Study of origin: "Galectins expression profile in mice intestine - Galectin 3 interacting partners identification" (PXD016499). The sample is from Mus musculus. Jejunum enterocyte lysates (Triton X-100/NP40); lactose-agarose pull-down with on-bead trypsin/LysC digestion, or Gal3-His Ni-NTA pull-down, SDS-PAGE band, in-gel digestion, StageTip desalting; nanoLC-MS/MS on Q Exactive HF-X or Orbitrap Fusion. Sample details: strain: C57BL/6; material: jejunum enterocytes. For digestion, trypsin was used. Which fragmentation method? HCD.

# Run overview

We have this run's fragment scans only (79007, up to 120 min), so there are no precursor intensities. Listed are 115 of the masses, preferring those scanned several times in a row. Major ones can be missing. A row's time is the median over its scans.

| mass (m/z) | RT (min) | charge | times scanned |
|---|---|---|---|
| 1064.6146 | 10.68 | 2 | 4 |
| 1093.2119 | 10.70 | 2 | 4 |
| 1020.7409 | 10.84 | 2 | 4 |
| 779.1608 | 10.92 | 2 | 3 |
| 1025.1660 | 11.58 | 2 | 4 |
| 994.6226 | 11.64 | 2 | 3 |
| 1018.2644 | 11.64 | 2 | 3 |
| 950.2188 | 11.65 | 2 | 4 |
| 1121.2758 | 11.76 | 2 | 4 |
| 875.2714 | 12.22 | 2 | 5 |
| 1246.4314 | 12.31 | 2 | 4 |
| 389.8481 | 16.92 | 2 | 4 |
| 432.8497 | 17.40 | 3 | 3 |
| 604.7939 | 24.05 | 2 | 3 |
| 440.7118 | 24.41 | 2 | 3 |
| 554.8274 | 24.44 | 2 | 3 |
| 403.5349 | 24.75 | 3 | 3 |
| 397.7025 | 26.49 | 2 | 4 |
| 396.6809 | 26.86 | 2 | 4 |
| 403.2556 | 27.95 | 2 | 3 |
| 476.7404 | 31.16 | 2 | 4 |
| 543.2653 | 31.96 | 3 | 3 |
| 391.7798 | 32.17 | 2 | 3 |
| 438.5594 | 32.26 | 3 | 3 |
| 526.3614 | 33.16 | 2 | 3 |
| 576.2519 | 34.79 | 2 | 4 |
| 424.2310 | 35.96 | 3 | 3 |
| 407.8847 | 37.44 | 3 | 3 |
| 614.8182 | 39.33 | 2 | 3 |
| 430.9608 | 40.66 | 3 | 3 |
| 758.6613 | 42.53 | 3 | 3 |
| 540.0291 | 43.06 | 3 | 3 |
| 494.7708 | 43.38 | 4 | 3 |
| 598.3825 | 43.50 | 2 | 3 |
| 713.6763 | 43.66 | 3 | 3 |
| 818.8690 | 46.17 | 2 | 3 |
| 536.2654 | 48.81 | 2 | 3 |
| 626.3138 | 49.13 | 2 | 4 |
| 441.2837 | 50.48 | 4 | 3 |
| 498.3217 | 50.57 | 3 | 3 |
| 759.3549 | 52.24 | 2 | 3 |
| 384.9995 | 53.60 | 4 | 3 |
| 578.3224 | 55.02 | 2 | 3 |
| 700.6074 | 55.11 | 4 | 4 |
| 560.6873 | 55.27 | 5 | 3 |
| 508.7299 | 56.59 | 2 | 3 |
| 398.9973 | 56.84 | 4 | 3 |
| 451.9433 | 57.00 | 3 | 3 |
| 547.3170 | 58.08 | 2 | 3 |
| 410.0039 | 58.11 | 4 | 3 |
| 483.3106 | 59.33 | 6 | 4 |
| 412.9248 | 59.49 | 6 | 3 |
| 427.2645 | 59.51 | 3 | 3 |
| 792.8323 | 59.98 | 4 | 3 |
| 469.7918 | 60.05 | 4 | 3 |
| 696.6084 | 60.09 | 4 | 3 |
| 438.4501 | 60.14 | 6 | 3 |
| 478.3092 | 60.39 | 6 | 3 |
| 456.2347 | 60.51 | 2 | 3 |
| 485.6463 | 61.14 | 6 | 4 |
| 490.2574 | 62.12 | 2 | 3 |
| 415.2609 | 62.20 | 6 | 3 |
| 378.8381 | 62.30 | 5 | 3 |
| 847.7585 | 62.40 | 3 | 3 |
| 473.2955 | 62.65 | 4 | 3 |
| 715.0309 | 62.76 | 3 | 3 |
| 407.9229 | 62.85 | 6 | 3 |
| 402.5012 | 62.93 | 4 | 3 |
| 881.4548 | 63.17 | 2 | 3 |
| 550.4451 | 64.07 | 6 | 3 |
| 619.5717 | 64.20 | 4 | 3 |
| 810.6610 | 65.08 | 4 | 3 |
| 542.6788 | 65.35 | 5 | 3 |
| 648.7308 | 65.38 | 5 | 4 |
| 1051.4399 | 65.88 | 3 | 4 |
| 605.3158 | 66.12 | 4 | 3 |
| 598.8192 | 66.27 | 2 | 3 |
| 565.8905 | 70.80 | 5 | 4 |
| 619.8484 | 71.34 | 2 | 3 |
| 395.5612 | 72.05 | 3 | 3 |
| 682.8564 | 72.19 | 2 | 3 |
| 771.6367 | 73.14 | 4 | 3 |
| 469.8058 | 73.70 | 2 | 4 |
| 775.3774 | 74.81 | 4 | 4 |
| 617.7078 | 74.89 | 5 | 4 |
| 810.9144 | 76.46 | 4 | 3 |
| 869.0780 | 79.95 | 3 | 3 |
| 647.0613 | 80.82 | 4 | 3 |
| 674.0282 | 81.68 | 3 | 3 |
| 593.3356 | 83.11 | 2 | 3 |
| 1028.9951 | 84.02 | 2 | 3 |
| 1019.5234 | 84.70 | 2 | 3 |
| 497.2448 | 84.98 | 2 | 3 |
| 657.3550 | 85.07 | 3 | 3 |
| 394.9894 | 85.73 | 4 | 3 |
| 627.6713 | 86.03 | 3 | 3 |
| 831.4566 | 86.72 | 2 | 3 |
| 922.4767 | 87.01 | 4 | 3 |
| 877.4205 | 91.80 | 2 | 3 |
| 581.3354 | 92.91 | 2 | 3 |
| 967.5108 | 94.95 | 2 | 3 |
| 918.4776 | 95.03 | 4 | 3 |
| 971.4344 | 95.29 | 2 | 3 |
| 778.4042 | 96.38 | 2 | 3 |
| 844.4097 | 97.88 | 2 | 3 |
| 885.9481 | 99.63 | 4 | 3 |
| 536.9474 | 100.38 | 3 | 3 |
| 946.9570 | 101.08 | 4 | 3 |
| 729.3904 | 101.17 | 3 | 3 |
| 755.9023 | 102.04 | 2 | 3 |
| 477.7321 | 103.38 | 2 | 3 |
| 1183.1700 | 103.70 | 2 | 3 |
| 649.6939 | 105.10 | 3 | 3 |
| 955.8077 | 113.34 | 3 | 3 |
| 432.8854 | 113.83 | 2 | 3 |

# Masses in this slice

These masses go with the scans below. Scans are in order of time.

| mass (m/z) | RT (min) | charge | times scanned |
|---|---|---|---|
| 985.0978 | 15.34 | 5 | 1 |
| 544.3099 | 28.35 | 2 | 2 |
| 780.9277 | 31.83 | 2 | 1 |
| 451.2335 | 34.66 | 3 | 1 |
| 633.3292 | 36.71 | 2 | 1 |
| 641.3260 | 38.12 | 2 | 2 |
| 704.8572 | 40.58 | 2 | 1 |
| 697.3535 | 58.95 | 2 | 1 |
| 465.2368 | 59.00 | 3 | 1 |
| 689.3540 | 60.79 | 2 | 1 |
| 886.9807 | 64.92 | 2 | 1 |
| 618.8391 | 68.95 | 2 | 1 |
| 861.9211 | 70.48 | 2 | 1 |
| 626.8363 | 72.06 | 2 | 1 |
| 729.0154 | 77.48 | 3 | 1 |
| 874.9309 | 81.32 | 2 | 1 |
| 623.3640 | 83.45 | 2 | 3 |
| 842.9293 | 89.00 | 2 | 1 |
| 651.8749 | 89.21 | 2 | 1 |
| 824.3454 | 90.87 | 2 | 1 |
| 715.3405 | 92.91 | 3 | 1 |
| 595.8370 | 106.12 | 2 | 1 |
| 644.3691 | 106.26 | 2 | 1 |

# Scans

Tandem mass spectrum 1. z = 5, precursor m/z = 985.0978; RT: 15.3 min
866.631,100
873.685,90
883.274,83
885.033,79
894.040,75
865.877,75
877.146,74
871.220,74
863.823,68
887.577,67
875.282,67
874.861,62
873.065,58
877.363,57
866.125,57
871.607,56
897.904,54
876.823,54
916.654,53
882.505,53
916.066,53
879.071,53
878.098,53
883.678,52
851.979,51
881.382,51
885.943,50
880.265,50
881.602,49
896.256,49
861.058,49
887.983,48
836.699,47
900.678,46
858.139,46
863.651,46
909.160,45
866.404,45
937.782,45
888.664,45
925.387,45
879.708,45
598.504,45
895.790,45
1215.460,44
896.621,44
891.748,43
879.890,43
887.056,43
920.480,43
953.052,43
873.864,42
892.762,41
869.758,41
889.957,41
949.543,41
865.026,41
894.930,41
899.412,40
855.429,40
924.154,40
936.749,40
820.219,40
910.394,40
Assignment: unassigned

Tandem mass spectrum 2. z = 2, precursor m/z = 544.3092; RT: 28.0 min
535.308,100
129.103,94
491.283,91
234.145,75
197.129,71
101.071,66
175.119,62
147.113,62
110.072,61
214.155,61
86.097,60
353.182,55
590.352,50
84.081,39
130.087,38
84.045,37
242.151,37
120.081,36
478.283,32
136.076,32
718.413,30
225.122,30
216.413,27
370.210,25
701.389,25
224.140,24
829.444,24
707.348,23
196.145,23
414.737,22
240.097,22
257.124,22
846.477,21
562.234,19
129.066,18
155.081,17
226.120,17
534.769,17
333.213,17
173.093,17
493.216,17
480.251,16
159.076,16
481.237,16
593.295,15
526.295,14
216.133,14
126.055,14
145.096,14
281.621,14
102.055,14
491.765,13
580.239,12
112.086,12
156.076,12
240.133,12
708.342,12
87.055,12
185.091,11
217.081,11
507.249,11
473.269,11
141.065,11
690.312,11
Assignment: QLQQVGTVSK
Confidence: 99%
Labelled peaks:
84.045 Imm-Q-NH3
84.081 Imm-K-NH3
86.097 Imm-L/I
101.071 a1
129.103 y1-H2O
130.087 y1-NH3
141.065 int. GT-H2O
147.113 y1
159.076 int. GT
214.155 a2
216.133 y2-H2O
224.140 b2-H2O
225.122 b2-NH3
234.145 y2
242.151 b2
257.124 int. QQ
333.213 y3
353.182 b3-NH3
370.210 b3
414.737 y8-H2O++
473.269 y5-H2O
481.237 b4-NH3
491.283 y5
535.308 prec-H2O++
590.352 y6
701.389 y7-NH3
718.413 y7
829.444 y8-NH3
846.477 y8

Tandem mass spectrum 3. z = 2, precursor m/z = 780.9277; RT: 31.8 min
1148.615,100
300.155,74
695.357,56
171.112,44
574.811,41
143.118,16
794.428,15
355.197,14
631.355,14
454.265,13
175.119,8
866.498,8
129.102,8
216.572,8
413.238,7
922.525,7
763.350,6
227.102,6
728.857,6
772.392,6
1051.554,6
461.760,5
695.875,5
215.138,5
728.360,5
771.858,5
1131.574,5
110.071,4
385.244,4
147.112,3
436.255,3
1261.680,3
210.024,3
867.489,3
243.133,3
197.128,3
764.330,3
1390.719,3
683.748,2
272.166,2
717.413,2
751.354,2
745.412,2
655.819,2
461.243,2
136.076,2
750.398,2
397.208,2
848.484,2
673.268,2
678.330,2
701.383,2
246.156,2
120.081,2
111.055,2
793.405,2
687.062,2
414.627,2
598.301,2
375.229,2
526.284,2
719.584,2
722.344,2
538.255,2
Assignment: AVEIPEKVPHSQAR
Confidence: 99%
Labelled peaks:
110.071 Imm-H
143.118 a2
171.112 b2
175.119 y1
197.128 int. VP
215.138 int. EI-CO
227.102 int. PE
243.133 int. EI
246.156 y2
300.155 b3
355.197 int. PEK
385.244 a4
413.238 b4
454.265 int. PEKV
461.243 y4
461.760 y8++
526.284 y9++
574.811 y10++
598.301 y5
631.355 y11++
678.330 y6-NH3
695.357 y6
695.875 y12++
745.412 y13++
750.398 b7-NH3
794.428 y7
848.484 b8-H2O
866.498 b8
922.525 y8
1051.554 y9
1131.574 y10-NH3
1148.615 y10

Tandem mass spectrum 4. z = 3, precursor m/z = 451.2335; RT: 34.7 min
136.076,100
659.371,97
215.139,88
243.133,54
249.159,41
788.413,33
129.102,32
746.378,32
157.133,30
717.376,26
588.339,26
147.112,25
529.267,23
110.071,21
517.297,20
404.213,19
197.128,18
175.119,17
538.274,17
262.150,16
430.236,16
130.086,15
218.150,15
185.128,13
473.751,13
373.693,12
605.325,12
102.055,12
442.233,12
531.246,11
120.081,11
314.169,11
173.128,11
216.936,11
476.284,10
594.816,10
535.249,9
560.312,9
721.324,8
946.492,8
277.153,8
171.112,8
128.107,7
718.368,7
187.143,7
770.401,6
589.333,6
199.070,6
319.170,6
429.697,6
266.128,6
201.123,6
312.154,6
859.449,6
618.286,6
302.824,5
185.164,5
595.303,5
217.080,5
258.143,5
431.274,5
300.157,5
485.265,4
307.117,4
Assignment: YLESLGEEQRK
Confidence: 99%
Labelled peaks:
102.055 Imm-E
129.102 y1-H2O
130.086 y1-NH3
136.076 Imm-Y
147.112 y1
249.159 a2
258.143 int. SLG
277.153 b2
300.157 int. LGE
373.693 y6++
430.236 y7++
431.274 y3
473.751 y8++
529.267 y9-H2O++
538.274 y9++
560.312 y4
594.816 y10++
746.378 y6
859.449 y7
946.492 y8

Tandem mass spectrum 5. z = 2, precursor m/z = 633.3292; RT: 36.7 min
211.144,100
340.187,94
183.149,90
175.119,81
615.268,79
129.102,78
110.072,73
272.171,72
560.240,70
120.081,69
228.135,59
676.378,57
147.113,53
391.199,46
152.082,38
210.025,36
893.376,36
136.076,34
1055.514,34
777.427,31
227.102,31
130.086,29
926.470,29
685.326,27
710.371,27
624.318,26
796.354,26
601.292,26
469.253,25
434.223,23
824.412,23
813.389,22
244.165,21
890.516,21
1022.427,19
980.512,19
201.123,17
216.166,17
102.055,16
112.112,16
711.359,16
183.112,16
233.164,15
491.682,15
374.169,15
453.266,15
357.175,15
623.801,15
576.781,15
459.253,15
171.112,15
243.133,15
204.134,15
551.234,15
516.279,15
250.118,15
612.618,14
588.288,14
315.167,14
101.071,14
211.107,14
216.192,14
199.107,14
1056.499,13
Assignment: (+26)-LAELQTDHQGK
Confidence: 65%
Could also be: something unlisted, probability 35%
Labelled peaks:
101.071 Imm-Q
102.055 Imm-E
110.072 Imm-H
112.112 a1
129.102 y1-H2O
130.086 y1-NH3
147.113 y1
183.149 a2
204.134 y2
211.144 b2
315.167 y3-NH3
340.187 b3
453.266 b4
469.253 y4
624.318 prec-H2O++
685.326 y6
796.354 y7-NH3
813.389 y7
926.470 y8
1055.514 y9

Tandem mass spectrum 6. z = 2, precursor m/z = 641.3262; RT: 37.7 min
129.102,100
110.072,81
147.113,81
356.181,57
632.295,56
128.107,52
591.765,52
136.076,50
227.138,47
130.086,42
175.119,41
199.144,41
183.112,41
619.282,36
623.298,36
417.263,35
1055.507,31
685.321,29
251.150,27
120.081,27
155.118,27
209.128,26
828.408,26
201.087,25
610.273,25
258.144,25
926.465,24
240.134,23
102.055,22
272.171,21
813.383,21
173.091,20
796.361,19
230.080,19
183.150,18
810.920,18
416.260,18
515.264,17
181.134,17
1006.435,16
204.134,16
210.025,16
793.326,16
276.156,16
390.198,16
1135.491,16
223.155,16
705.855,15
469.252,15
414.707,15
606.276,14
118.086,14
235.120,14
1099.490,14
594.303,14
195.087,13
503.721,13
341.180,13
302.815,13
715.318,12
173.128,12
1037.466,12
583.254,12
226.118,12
Assignment: (ac)-LAELQTDHQGK
Confidence: 75%
Could also be: something unlisted, probability 25%
Labelled peaks:
102.055 Imm-E
110.072 Imm-H
128.107 a1
129.102 y1-H2O
130.086 y1-NH3
147.113 y1
199.144 a2
204.134 y2
209.128 b2-H2O
227.138 b2
356.181 b3
469.252 y4
685.321 y6
926.465 y8
1055.507 y9

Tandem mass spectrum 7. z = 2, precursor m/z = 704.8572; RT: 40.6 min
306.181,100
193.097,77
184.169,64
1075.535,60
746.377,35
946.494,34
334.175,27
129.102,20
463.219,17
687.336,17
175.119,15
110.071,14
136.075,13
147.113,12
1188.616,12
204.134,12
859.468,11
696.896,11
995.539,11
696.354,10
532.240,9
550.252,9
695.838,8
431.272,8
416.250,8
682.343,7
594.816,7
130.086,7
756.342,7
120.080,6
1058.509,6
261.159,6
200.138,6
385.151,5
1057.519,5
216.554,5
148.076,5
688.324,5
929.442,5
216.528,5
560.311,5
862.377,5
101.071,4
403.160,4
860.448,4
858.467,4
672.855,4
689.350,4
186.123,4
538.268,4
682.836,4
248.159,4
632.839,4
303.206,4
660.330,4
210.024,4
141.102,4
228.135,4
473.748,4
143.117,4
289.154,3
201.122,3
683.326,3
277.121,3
Relative to scan 4, the neutral mass is about 57.02 Da heavier. Recurring here: that scan's y3, y4, y6, y7, y8, y8++, y9++ and y10++. Moved by the same mass: that scan's b2 to 334.175.
Assignment: (cam)-YLESLGEEQRK
Confidence: 75%
Could also be: something unlisted, probability 25%
Labelled peaks:
101.071 Imm-Q
129.102 y1-H2O
130.086 y1-NH3
136.075 Imm-Y
147.113 y1
193.097 a1
201.122 int. SL
306.181 a2
334.175 b2
431.272 y3
463.219 b3
473.748 y8++
532.240 b4-H2O
538.268 y9++
550.252 b4
560.311 y4
594.816 y10++
689.350 y5
695.838 prec-H2O++
696.354 prec-NH3++
746.377 y6
859.468 y7
946.494 y8
1057.519 y9-H2O
1058.509 y9-NH3
1075.535 y9
1188.616 y10

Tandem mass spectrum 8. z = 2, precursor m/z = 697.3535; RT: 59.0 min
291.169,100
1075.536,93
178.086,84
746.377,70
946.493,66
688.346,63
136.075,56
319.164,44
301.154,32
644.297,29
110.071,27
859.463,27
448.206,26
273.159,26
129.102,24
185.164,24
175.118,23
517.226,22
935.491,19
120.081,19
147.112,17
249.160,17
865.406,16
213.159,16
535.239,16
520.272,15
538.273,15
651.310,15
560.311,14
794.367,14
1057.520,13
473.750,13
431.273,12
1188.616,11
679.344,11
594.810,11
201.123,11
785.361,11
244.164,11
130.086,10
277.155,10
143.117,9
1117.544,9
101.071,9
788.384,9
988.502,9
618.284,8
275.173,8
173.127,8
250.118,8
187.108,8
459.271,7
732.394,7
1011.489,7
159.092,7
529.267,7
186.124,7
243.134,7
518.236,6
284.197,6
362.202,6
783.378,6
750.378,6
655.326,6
Relative to scan 4, the neutral mass is about 42.01 Da heavier. The peaks in common include that scan's y3, y4, y6, y7, y8, y8++, y9++ and y10++. Shifted by that mass: that scan's b2 to 319.164.
Assignment: (ac)-YLESLGEEQRK
Confidence: 80%
Could also be: something unlisted, probability 20%
Labelled peaks:
101.071 Imm-Q
129.102 y1-H2O
130.086 y1-NH3
136.075 Imm-Y
147.112 y1
173.127 int. SL-CO
178.086 a1
201.123 int. SL
243.134 int. LE
291.169 a2
301.154 b2-H2O
319.164 b2
431.273 y3
448.206 b3
473.750 y8++
517.226 b4-H2O
529.267 y9-H2O++
535.239 b4
538.273 y9++
560.311 y4
594.810 y10++
688.346 prec-H2O++
746.377 y6
859.463 y7
946.493 y8
1057.520 y9-H2O
1075.536 y9
1188.616 y10

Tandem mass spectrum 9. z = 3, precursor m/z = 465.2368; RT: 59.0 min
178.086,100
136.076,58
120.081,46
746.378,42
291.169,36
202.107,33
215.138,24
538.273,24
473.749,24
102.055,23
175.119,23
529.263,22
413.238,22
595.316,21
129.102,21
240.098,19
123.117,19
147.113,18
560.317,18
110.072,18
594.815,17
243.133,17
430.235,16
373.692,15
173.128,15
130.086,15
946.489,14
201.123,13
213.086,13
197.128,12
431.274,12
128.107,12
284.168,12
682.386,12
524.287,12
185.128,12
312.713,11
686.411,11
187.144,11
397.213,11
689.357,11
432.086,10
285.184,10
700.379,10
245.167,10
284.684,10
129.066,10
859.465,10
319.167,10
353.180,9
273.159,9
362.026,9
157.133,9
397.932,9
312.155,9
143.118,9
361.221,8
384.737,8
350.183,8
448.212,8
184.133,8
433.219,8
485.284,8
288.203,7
Against scan 4, this peptide measures about 42.01 Da heavier. Shared peaks include scan 4's y6, y6++, y7, y7++, y8, y8++, y9++ and y10++. Moved by the same mass: scan 4's b2 to 319.167.
Assignment: (ac)-YLESLGEEQRK
Confidence: 85%
Could also be: something unlisted, probability 15%
Labelled peaks:
102.055 Imm-E
129.102 y1-H2O
130.086 y1-NH3
136.076 Imm-Y
147.113 y1
173.128 int. SL-CO
178.086 a1
201.123 int. SL
215.138 int. LE-CO
243.133 int. LE
291.169 a2
319.167 b2
373.692 y6++
430.235 y7++
431.274 y3
448.212 b3
473.749 y8++
529.263 y9-H2O++
538.273 y9++
560.317 y4
594.815 y10++
595.316 y10++ isotope
689.357 y5
746.378 y6
859.465 y7
946.489 y8

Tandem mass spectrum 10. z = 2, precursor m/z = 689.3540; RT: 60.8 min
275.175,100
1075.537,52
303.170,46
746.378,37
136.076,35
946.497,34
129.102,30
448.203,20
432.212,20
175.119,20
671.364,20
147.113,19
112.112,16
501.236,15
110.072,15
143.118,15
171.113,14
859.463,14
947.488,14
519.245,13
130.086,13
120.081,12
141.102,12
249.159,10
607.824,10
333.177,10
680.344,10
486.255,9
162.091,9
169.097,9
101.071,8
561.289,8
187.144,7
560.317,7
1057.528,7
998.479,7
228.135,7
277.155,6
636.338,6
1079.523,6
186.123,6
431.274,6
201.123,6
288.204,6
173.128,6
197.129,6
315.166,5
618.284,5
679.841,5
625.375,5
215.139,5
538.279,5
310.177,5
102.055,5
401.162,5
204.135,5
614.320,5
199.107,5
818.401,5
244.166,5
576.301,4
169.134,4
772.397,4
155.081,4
Assignment: (+26)-YLESLGEEQRK
Confidence: 40%
Could also be: something unlisted, probability 60%
Labelled peaks:
101.071 Imm-Q
102.055 Imm-E
129.102 y1-H2O
130.086 y1-NH3
136.076 Imm-Y
143.118 int. LG-CO
147.113 y1
162.091 a1
171.113 int. LG
173.128 int. SL-CO
201.123 int. SL
275.175 a2
303.170 b2
431.274 y3
432.212 b3
501.236 b4-H2O
519.245 b4
560.317 y4
614.320 b5-H2O
680.344 prec-H2O++
746.378 y6
859.463 y7
946.497 y8
1057.528 y9-H2O
1075.537 y9

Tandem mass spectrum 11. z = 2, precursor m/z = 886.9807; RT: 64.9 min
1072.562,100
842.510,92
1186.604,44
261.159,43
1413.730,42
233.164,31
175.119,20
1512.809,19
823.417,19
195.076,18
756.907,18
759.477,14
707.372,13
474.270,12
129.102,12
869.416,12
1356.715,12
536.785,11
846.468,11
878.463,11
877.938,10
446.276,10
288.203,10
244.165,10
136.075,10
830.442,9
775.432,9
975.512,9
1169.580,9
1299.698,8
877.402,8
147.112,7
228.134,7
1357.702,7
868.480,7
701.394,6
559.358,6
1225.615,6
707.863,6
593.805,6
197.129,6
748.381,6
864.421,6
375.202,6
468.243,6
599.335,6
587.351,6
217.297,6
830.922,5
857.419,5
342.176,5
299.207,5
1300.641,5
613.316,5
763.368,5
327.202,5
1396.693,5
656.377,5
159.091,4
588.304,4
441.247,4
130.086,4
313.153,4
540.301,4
Assignment: IFVGGLNPEATEEKIR
Confidence: 99%
Labelled peaks:
175.119 y1
228.134 int. LN
233.164 a2
261.159 b2
288.203 y2
327.202 int. VGGL
342.176 int. GGLN
446.276 a5
474.270 b5
536.785 y9++
559.358 a6
587.351 b6
593.805 y10++
656.377 y5-H2O
701.394 b7
707.372 y13++
748.381 y14-NH3++
756.907 y14++
775.432 y6
830.442 y15++
846.468 y7
878.463 prec-NH3++
975.512 y8
1072.562 y9
1169.580 y10-NH3
1186.604 y10
1299.698 y11
1356.715 y12
1396.693 y13-NH3
1413.730 y13
1512.809 y14

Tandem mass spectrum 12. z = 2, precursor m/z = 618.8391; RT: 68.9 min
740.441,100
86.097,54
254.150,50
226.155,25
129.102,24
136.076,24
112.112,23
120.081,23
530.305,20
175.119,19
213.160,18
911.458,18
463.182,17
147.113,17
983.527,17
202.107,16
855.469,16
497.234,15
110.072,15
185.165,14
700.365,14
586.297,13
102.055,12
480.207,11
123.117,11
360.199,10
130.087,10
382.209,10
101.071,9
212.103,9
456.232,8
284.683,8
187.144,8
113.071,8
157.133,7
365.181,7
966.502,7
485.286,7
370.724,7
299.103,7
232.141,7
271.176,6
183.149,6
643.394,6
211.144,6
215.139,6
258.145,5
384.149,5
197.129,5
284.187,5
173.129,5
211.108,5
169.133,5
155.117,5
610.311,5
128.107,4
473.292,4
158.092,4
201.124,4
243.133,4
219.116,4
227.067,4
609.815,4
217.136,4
Assignment: (+26)-INQDPLGIQGR
Confidence: 70%
Could also be: something unlisted, probability 30%
Labelled peaks:
86.097 Imm-L/I
101.071 Imm-Q
112.112 a1
158.092 y1-NH3
175.119 y1
183.149 int. PL-CO
211.144 int. PL
226.155 a2
232.141 y2
254.150 b2
360.199 y3
365.181 b3-NH3
370.724 y7++
382.209 b3
480.207 b4-NH3
497.234 b4
530.305 y5
643.394 y6
740.441 y7
855.469 y8
966.502 y9-NH3
983.527 y9

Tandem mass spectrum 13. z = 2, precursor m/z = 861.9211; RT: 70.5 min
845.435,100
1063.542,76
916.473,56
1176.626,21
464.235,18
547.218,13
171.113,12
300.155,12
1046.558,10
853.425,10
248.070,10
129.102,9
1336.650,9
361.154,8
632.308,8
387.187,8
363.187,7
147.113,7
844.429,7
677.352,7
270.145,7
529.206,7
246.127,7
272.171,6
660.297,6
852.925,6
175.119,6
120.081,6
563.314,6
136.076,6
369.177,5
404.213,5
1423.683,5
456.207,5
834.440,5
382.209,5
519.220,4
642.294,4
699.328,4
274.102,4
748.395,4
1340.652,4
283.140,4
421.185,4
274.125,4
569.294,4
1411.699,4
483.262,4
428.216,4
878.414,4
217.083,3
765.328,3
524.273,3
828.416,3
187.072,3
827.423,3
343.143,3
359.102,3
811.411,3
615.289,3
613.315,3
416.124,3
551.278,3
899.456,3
Assignment: LGESC(cam)IFAPANVTSEK
Confidence: 99%
Labelled peaks:
120.081 Imm-F
129.102 y1-H2O
147.113 y1
171.113 b2
187.072 int. GE
217.083 int. ES
248.070 int. SC(cam)
274.102 int. GES
283.140 int. PAN
300.155 b3
343.143 int. SC(cam)I-H2O
361.154 int. SC(cam)I
363.187 y3
369.177 b4-H2O
382.209 int. PANV
387.187 b4
464.235 y4
519.220 a5
529.206 b5-H2O
547.218 b5
632.308 a6
642.294 b6-H2O
660.297 b6
677.352 y6
827.423 y8-H2O
828.416 y8-NH3
845.435 y8
878.414 b8
916.473 y9
1063.542 y10
1176.626 y11
1336.650 y12
1423.683 y13

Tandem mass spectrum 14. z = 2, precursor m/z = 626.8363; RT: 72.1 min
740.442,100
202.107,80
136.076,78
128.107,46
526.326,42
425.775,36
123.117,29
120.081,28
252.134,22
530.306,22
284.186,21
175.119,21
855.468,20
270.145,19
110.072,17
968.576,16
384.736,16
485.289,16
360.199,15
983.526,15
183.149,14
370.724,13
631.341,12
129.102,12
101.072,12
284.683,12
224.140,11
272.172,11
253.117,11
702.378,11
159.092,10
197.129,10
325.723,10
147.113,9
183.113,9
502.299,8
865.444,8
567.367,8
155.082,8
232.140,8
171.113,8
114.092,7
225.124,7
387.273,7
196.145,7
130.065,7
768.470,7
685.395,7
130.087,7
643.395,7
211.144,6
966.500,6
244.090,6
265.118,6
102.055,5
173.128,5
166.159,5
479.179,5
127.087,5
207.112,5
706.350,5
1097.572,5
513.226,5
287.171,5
Assignment: (ac)-INQDPLGIQGR
Confidence: 80%
Could also be: something unlisted, probability 20%
Labelled peaks:
101.072 Imm-Q
128.107 a1
175.119 y1
232.140 y2
252.134 b2-H2O
253.117 b2-NH3
270.145 b2
360.199 y3
370.724 y7++
513.226 b4
530.306 y5
643.395 y6
740.442 y7
855.468 y8
966.500 y9-NH3
983.526 y9
1097.572 y10

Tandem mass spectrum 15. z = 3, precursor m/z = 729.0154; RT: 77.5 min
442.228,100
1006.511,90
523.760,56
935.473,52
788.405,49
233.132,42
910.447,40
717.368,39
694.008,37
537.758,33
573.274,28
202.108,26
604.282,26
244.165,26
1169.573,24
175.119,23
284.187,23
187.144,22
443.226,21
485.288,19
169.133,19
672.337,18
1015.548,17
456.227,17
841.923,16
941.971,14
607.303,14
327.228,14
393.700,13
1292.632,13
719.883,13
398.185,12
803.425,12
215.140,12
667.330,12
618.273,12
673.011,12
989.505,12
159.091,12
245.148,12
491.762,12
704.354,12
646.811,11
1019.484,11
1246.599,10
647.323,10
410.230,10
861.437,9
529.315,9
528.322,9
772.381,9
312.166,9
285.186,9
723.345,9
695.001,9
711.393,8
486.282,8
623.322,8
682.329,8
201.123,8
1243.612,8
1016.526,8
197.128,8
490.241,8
Assignment: M(ox)IHGYPM(cam)IYAFALNWER
Confidence: 70%
Could also be: something unlisted, probability 30%
Labelled peaks:
159.091 Imm-W
175.119 y1
197.128 b2-CH4SO
233.132 a2
398.185 b3
490.241 y3
604.282 y4
618.273 b5
717.368 y5
723.345 prec-NH3+++
788.405 y6
935.473 y7
1006.511 y8
1169.573 y9

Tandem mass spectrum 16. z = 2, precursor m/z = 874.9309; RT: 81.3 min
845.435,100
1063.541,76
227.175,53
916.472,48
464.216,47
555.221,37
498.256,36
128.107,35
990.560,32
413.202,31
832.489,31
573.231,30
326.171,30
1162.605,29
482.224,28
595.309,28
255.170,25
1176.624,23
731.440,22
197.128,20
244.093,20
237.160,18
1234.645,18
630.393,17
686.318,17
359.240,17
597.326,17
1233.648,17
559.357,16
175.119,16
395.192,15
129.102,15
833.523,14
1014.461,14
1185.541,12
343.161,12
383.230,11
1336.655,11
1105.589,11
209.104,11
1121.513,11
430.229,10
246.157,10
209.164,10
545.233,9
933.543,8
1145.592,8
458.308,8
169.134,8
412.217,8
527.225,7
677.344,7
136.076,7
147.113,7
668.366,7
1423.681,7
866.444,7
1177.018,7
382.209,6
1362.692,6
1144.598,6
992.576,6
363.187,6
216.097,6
Against scan 13, the neutral mass is about 26.02 Da heavier. Shared peaks include that scan's y3, y6, y8, y9, y10, y11, y12 and y13. Moved by the same mass: scan 13's b2 to 197.128, b3 to 326.171, b4 to 413.202, b5 to 573.231, b6 to 686.318.
Assignment: (+26)-LGESC(cam)IFAPANVTSEK
Confidence: 90%
Labelled peaks:
129.102 y1-H2O
147.113 y1
169.134 a2
197.128 b2
326.171 b3
363.187 y3
382.209 int. PANV
395.192 b4-H2O
413.202 b4
555.221 b5-H2O
573.231 b5
677.344 y6
686.318 b6
845.435 y8
916.472 y9
1063.541 y10
1176.624 y11
1336.655 y12
1423.681 y13

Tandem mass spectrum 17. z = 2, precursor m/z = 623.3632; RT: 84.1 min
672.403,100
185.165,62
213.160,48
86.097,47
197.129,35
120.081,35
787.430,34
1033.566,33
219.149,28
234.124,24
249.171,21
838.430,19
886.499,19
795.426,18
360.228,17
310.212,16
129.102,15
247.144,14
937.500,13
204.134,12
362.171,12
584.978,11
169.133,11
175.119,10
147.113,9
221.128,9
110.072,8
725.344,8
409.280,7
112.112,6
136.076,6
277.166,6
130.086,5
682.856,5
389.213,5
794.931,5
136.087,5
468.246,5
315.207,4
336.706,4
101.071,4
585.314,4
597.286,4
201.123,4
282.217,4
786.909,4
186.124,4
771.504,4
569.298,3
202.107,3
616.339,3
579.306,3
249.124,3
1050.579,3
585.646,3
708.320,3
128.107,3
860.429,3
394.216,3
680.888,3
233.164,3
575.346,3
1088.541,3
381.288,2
Assignment: IVFVDPSLTVR
Confidence: 99%
Labelled peaks:
86.097 Imm-L/I
120.081 Imm-F
175.119 y1
185.165 a2
201.123 int. SL
213.160 b2
219.149 int. VF-CO
247.144 int. VF
336.706 y6++
360.228 b3
362.171 int. FVD
394.216 y7++
575.346 y5
672.403 y6
787.430 y7
886.499 y8
1033.566 y9

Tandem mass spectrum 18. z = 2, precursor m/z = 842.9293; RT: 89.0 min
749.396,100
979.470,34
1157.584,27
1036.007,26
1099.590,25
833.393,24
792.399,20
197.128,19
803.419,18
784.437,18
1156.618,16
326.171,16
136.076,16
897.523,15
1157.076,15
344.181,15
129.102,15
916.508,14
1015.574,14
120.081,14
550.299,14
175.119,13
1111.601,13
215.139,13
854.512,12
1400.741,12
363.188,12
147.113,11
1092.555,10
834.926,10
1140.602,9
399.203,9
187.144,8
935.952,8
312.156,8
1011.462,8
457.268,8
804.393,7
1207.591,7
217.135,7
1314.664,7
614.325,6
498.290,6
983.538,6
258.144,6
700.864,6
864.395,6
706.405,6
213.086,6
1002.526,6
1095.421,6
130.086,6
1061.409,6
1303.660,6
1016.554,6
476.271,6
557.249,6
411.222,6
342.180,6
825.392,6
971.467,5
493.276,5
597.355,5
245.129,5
Assignment: DAPPFGPPIPNGTTFR with an M+1 precursor
Confidence: 99%
Labelled peaks:
120.081 Imm-F
175.119 y1
342.180 int. PPF
399.203 int. PPFG
550.299 y10++
700.864 y13++
749.396 y14++
792.399 y7
1002.526 y9
1099.590 y10
1156.618 y11
1303.660 y12
1400.741 y13

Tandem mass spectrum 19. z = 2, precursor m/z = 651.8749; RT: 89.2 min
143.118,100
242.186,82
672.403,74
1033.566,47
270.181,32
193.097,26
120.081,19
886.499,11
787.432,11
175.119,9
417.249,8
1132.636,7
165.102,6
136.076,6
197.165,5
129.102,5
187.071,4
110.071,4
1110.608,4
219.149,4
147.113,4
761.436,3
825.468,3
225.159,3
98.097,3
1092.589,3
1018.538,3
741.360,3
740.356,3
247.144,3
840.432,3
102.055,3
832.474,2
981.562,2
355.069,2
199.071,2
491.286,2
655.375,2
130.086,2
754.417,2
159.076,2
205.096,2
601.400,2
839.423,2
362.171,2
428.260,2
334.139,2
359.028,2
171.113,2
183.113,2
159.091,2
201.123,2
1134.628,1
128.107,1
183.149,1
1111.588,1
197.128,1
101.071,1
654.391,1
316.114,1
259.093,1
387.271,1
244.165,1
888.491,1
Compared with scan 17, the neutral mass is about 57.02 Da heavier. Recurring here: that scan's y1, y6, y7, y8 and y9. Shifted by that mass: that scan's b2 to 270.181, b3 to 417.249.
Assignment: (cam)-IVFVDPSLTVR
Confidence: 90%
Labelled peaks:
120.081 Imm-F
143.118 a1
171.113 b1
175.119 y1
183.113 int. SL-H2O
201.123 int. SL
219.149 int. VF-CO
242.186 a2
247.144 int. VF
270.181 b2
362.171 int. FVD
417.249 b3
654.391 y6-H2O
655.375 y6-NH3
672.403 y6
787.432 y7
886.499 y8
1033.566 y9
1132.636 y10

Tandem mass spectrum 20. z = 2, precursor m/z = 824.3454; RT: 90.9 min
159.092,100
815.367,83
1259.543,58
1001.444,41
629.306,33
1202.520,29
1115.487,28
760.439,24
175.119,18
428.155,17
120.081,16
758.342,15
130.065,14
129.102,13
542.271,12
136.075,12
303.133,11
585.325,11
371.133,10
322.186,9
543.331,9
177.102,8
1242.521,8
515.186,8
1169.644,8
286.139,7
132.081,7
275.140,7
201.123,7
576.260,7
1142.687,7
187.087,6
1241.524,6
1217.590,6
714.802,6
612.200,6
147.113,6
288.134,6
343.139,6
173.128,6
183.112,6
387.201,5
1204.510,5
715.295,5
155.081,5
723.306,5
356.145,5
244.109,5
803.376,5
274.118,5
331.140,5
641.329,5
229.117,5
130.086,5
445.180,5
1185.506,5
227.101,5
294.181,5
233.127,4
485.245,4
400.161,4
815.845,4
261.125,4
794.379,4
Assignment: N(deam)SWGSNWGESGYFR
Confidence: 98%
Labelled peaks:
120.081 Imm-F
136.075 Imm-Y
159.092 Imm-W
175.119 y1
244.109 int. WG
274.118 int. SW
322.186 y2
331.140 int. SWG
371.133 b3-H2O
428.155 b4-H2O
445.180 int. WGSN
485.245 y3
515.186 b5-H2O
542.271 y4
629.306 y5
714.802 y12-NH3++
723.306 y12++
758.342 y6
815.367 y7
1001.444 y8
1115.487 y9
1185.506 y10-NH3
1202.520 y10
1241.524 y11-H2O
1242.521 y11-NH3
1259.543 y11

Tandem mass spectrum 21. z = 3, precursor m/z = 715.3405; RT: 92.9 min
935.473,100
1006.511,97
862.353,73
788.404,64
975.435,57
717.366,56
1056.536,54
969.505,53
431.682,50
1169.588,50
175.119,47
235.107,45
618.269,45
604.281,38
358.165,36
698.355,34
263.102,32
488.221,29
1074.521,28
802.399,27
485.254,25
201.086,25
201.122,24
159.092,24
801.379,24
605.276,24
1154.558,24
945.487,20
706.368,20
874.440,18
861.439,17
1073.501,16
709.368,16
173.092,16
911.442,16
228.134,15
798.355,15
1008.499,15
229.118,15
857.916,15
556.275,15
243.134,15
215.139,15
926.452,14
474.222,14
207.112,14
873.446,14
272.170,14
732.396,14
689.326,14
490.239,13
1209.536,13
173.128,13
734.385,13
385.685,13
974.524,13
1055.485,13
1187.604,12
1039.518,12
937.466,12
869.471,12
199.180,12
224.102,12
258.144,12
Assignment: M(ox)IHGYPM(ox)IYAFALNWER
Confidence: 99%
Labelled peaks:
159.092 Imm-W
175.119 y1
207.112 int. YA-CO
228.134 int. LN
235.107 int. YA
358.165 b6++
431.682 b7++
488.221 b8++
490.239 y3
604.281 y4
605.276 b10++
618.269 b5
717.366 y5
788.404 y6
798.355 b7-CH4SO
862.353 b7
911.442 b8-CH4SO
935.473 y7
975.435 b8
1006.511 y8
1169.588 y9
1209.536 b10

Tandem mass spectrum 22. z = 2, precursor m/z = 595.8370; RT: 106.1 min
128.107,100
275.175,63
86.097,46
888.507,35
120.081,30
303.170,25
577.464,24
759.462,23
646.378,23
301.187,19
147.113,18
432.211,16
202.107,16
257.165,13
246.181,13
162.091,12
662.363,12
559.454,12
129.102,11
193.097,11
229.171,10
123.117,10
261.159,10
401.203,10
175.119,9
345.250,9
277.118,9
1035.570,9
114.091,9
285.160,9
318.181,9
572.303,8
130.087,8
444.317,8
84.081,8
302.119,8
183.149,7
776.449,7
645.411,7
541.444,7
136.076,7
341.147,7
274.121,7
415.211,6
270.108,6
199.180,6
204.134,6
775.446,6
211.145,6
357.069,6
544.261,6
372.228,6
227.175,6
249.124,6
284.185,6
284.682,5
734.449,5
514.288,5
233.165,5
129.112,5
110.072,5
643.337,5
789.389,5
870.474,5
Assignment: (ac)-LFEISDVVVK
Confidence: 80%
Could also be: something unlisted, probability 20%
Labelled peaks:
84.081 Imm-K-NH3
86.097 Imm-L/I
120.081 Imm-F
128.107 a1
129.102 y1-H2O
129.112 a1 isotope
130.087 y1-NH3
147.113 y1
246.181 y2
249.124 int. FE-CO
275.175 a2
277.118 int. FE
285.160 b2-H2O
303.170 b2
345.250 y3
401.203 int. SDVV
432.211 b3
444.317 y4
646.378 y6
759.462 y7
888.507 y8
1035.570 y9

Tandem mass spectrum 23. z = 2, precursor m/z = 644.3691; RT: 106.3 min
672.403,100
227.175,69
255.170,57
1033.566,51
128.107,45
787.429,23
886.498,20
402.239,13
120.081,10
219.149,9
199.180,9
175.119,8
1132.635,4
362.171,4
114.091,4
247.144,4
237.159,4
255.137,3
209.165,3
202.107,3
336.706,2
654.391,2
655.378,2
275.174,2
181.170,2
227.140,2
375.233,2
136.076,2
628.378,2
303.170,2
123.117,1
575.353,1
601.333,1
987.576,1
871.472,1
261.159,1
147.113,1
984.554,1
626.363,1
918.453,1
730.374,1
Against scan 19, the neutral mass is about 15.01 Da lighter. Recurring here: scan 19's y1, y6, y7, y8, y9 and y10. Moved by the same mass: that scan's b2 to 255.170, b3 to 402.239.
Assignment: (ac)-IVFVDPSLTVR
Confidence: 85%
Could also be: something unlisted, probability 15%
Labelled peaks:
120.081 Imm-F
128.107 a1
175.119 y1
219.149 int. VF-CO
227.175 a2
237.159 b2-H2O
247.144 int. VF
255.170 b2
336.706 y6++
362.171 int. FVD
375.233 y3
402.239 b3
575.353 y5
654.391 y6-H2O
655.378 y6-NH3
672.403 y6
787.429 y7
886.498 y8
1033.566 y9
1132.635 y10

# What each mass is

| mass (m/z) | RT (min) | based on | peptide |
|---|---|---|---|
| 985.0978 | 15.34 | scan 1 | no label |
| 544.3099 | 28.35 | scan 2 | QLQQVGTVSK |
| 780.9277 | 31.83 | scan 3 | AVEIPEKVPHSQAR |
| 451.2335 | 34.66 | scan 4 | YLESLGEEQRK |
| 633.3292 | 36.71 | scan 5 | (+26)-LAELQTDHQGK (uncertain) |
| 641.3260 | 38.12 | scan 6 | (ac)-LAELQTDHQGK (uncertain) |
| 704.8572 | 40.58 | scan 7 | (cam)-YLESLGEEQRK (uncertain) |
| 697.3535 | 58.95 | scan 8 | (ac)-YLESLGEEQRK (uncertain) |
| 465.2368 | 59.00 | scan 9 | (ac)-YLESLGEEQRK |
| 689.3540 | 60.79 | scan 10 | (+26)-YLESLGEEQRK (only a guess) |
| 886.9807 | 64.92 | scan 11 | IFVGGLNPEATEEKIR |
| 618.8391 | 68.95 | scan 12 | (+26)-INQDPLGIQGR (uncertain) |
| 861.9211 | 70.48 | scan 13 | LGESC(cam)IFAPANVTSEK |
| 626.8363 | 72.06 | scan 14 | (ac)-INQDPLGIQGR (uncertain) |
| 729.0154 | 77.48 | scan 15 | M(ox)IHGYPM(cam)IYAFALNWER (uncertain) |
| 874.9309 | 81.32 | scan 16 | (+26)-LGESC(cam)IFAPANVTSEK |
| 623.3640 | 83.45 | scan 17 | IVFVDPSLTVR |
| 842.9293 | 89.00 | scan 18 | DAPPFGPPIPNGTTFR with an M+1 precursor |
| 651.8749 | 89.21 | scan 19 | (cam)-IVFVDPSLTVR |
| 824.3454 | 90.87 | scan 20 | N(deam)SWGSNWGESGYFR |
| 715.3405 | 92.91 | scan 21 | M(ox)IHGYPM(ox)IYAFALNWER |
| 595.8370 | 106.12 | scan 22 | (ac)-LFEISDVVVK (uncertain) |
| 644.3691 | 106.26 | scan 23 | (ac)-IVFVDPSLTVR |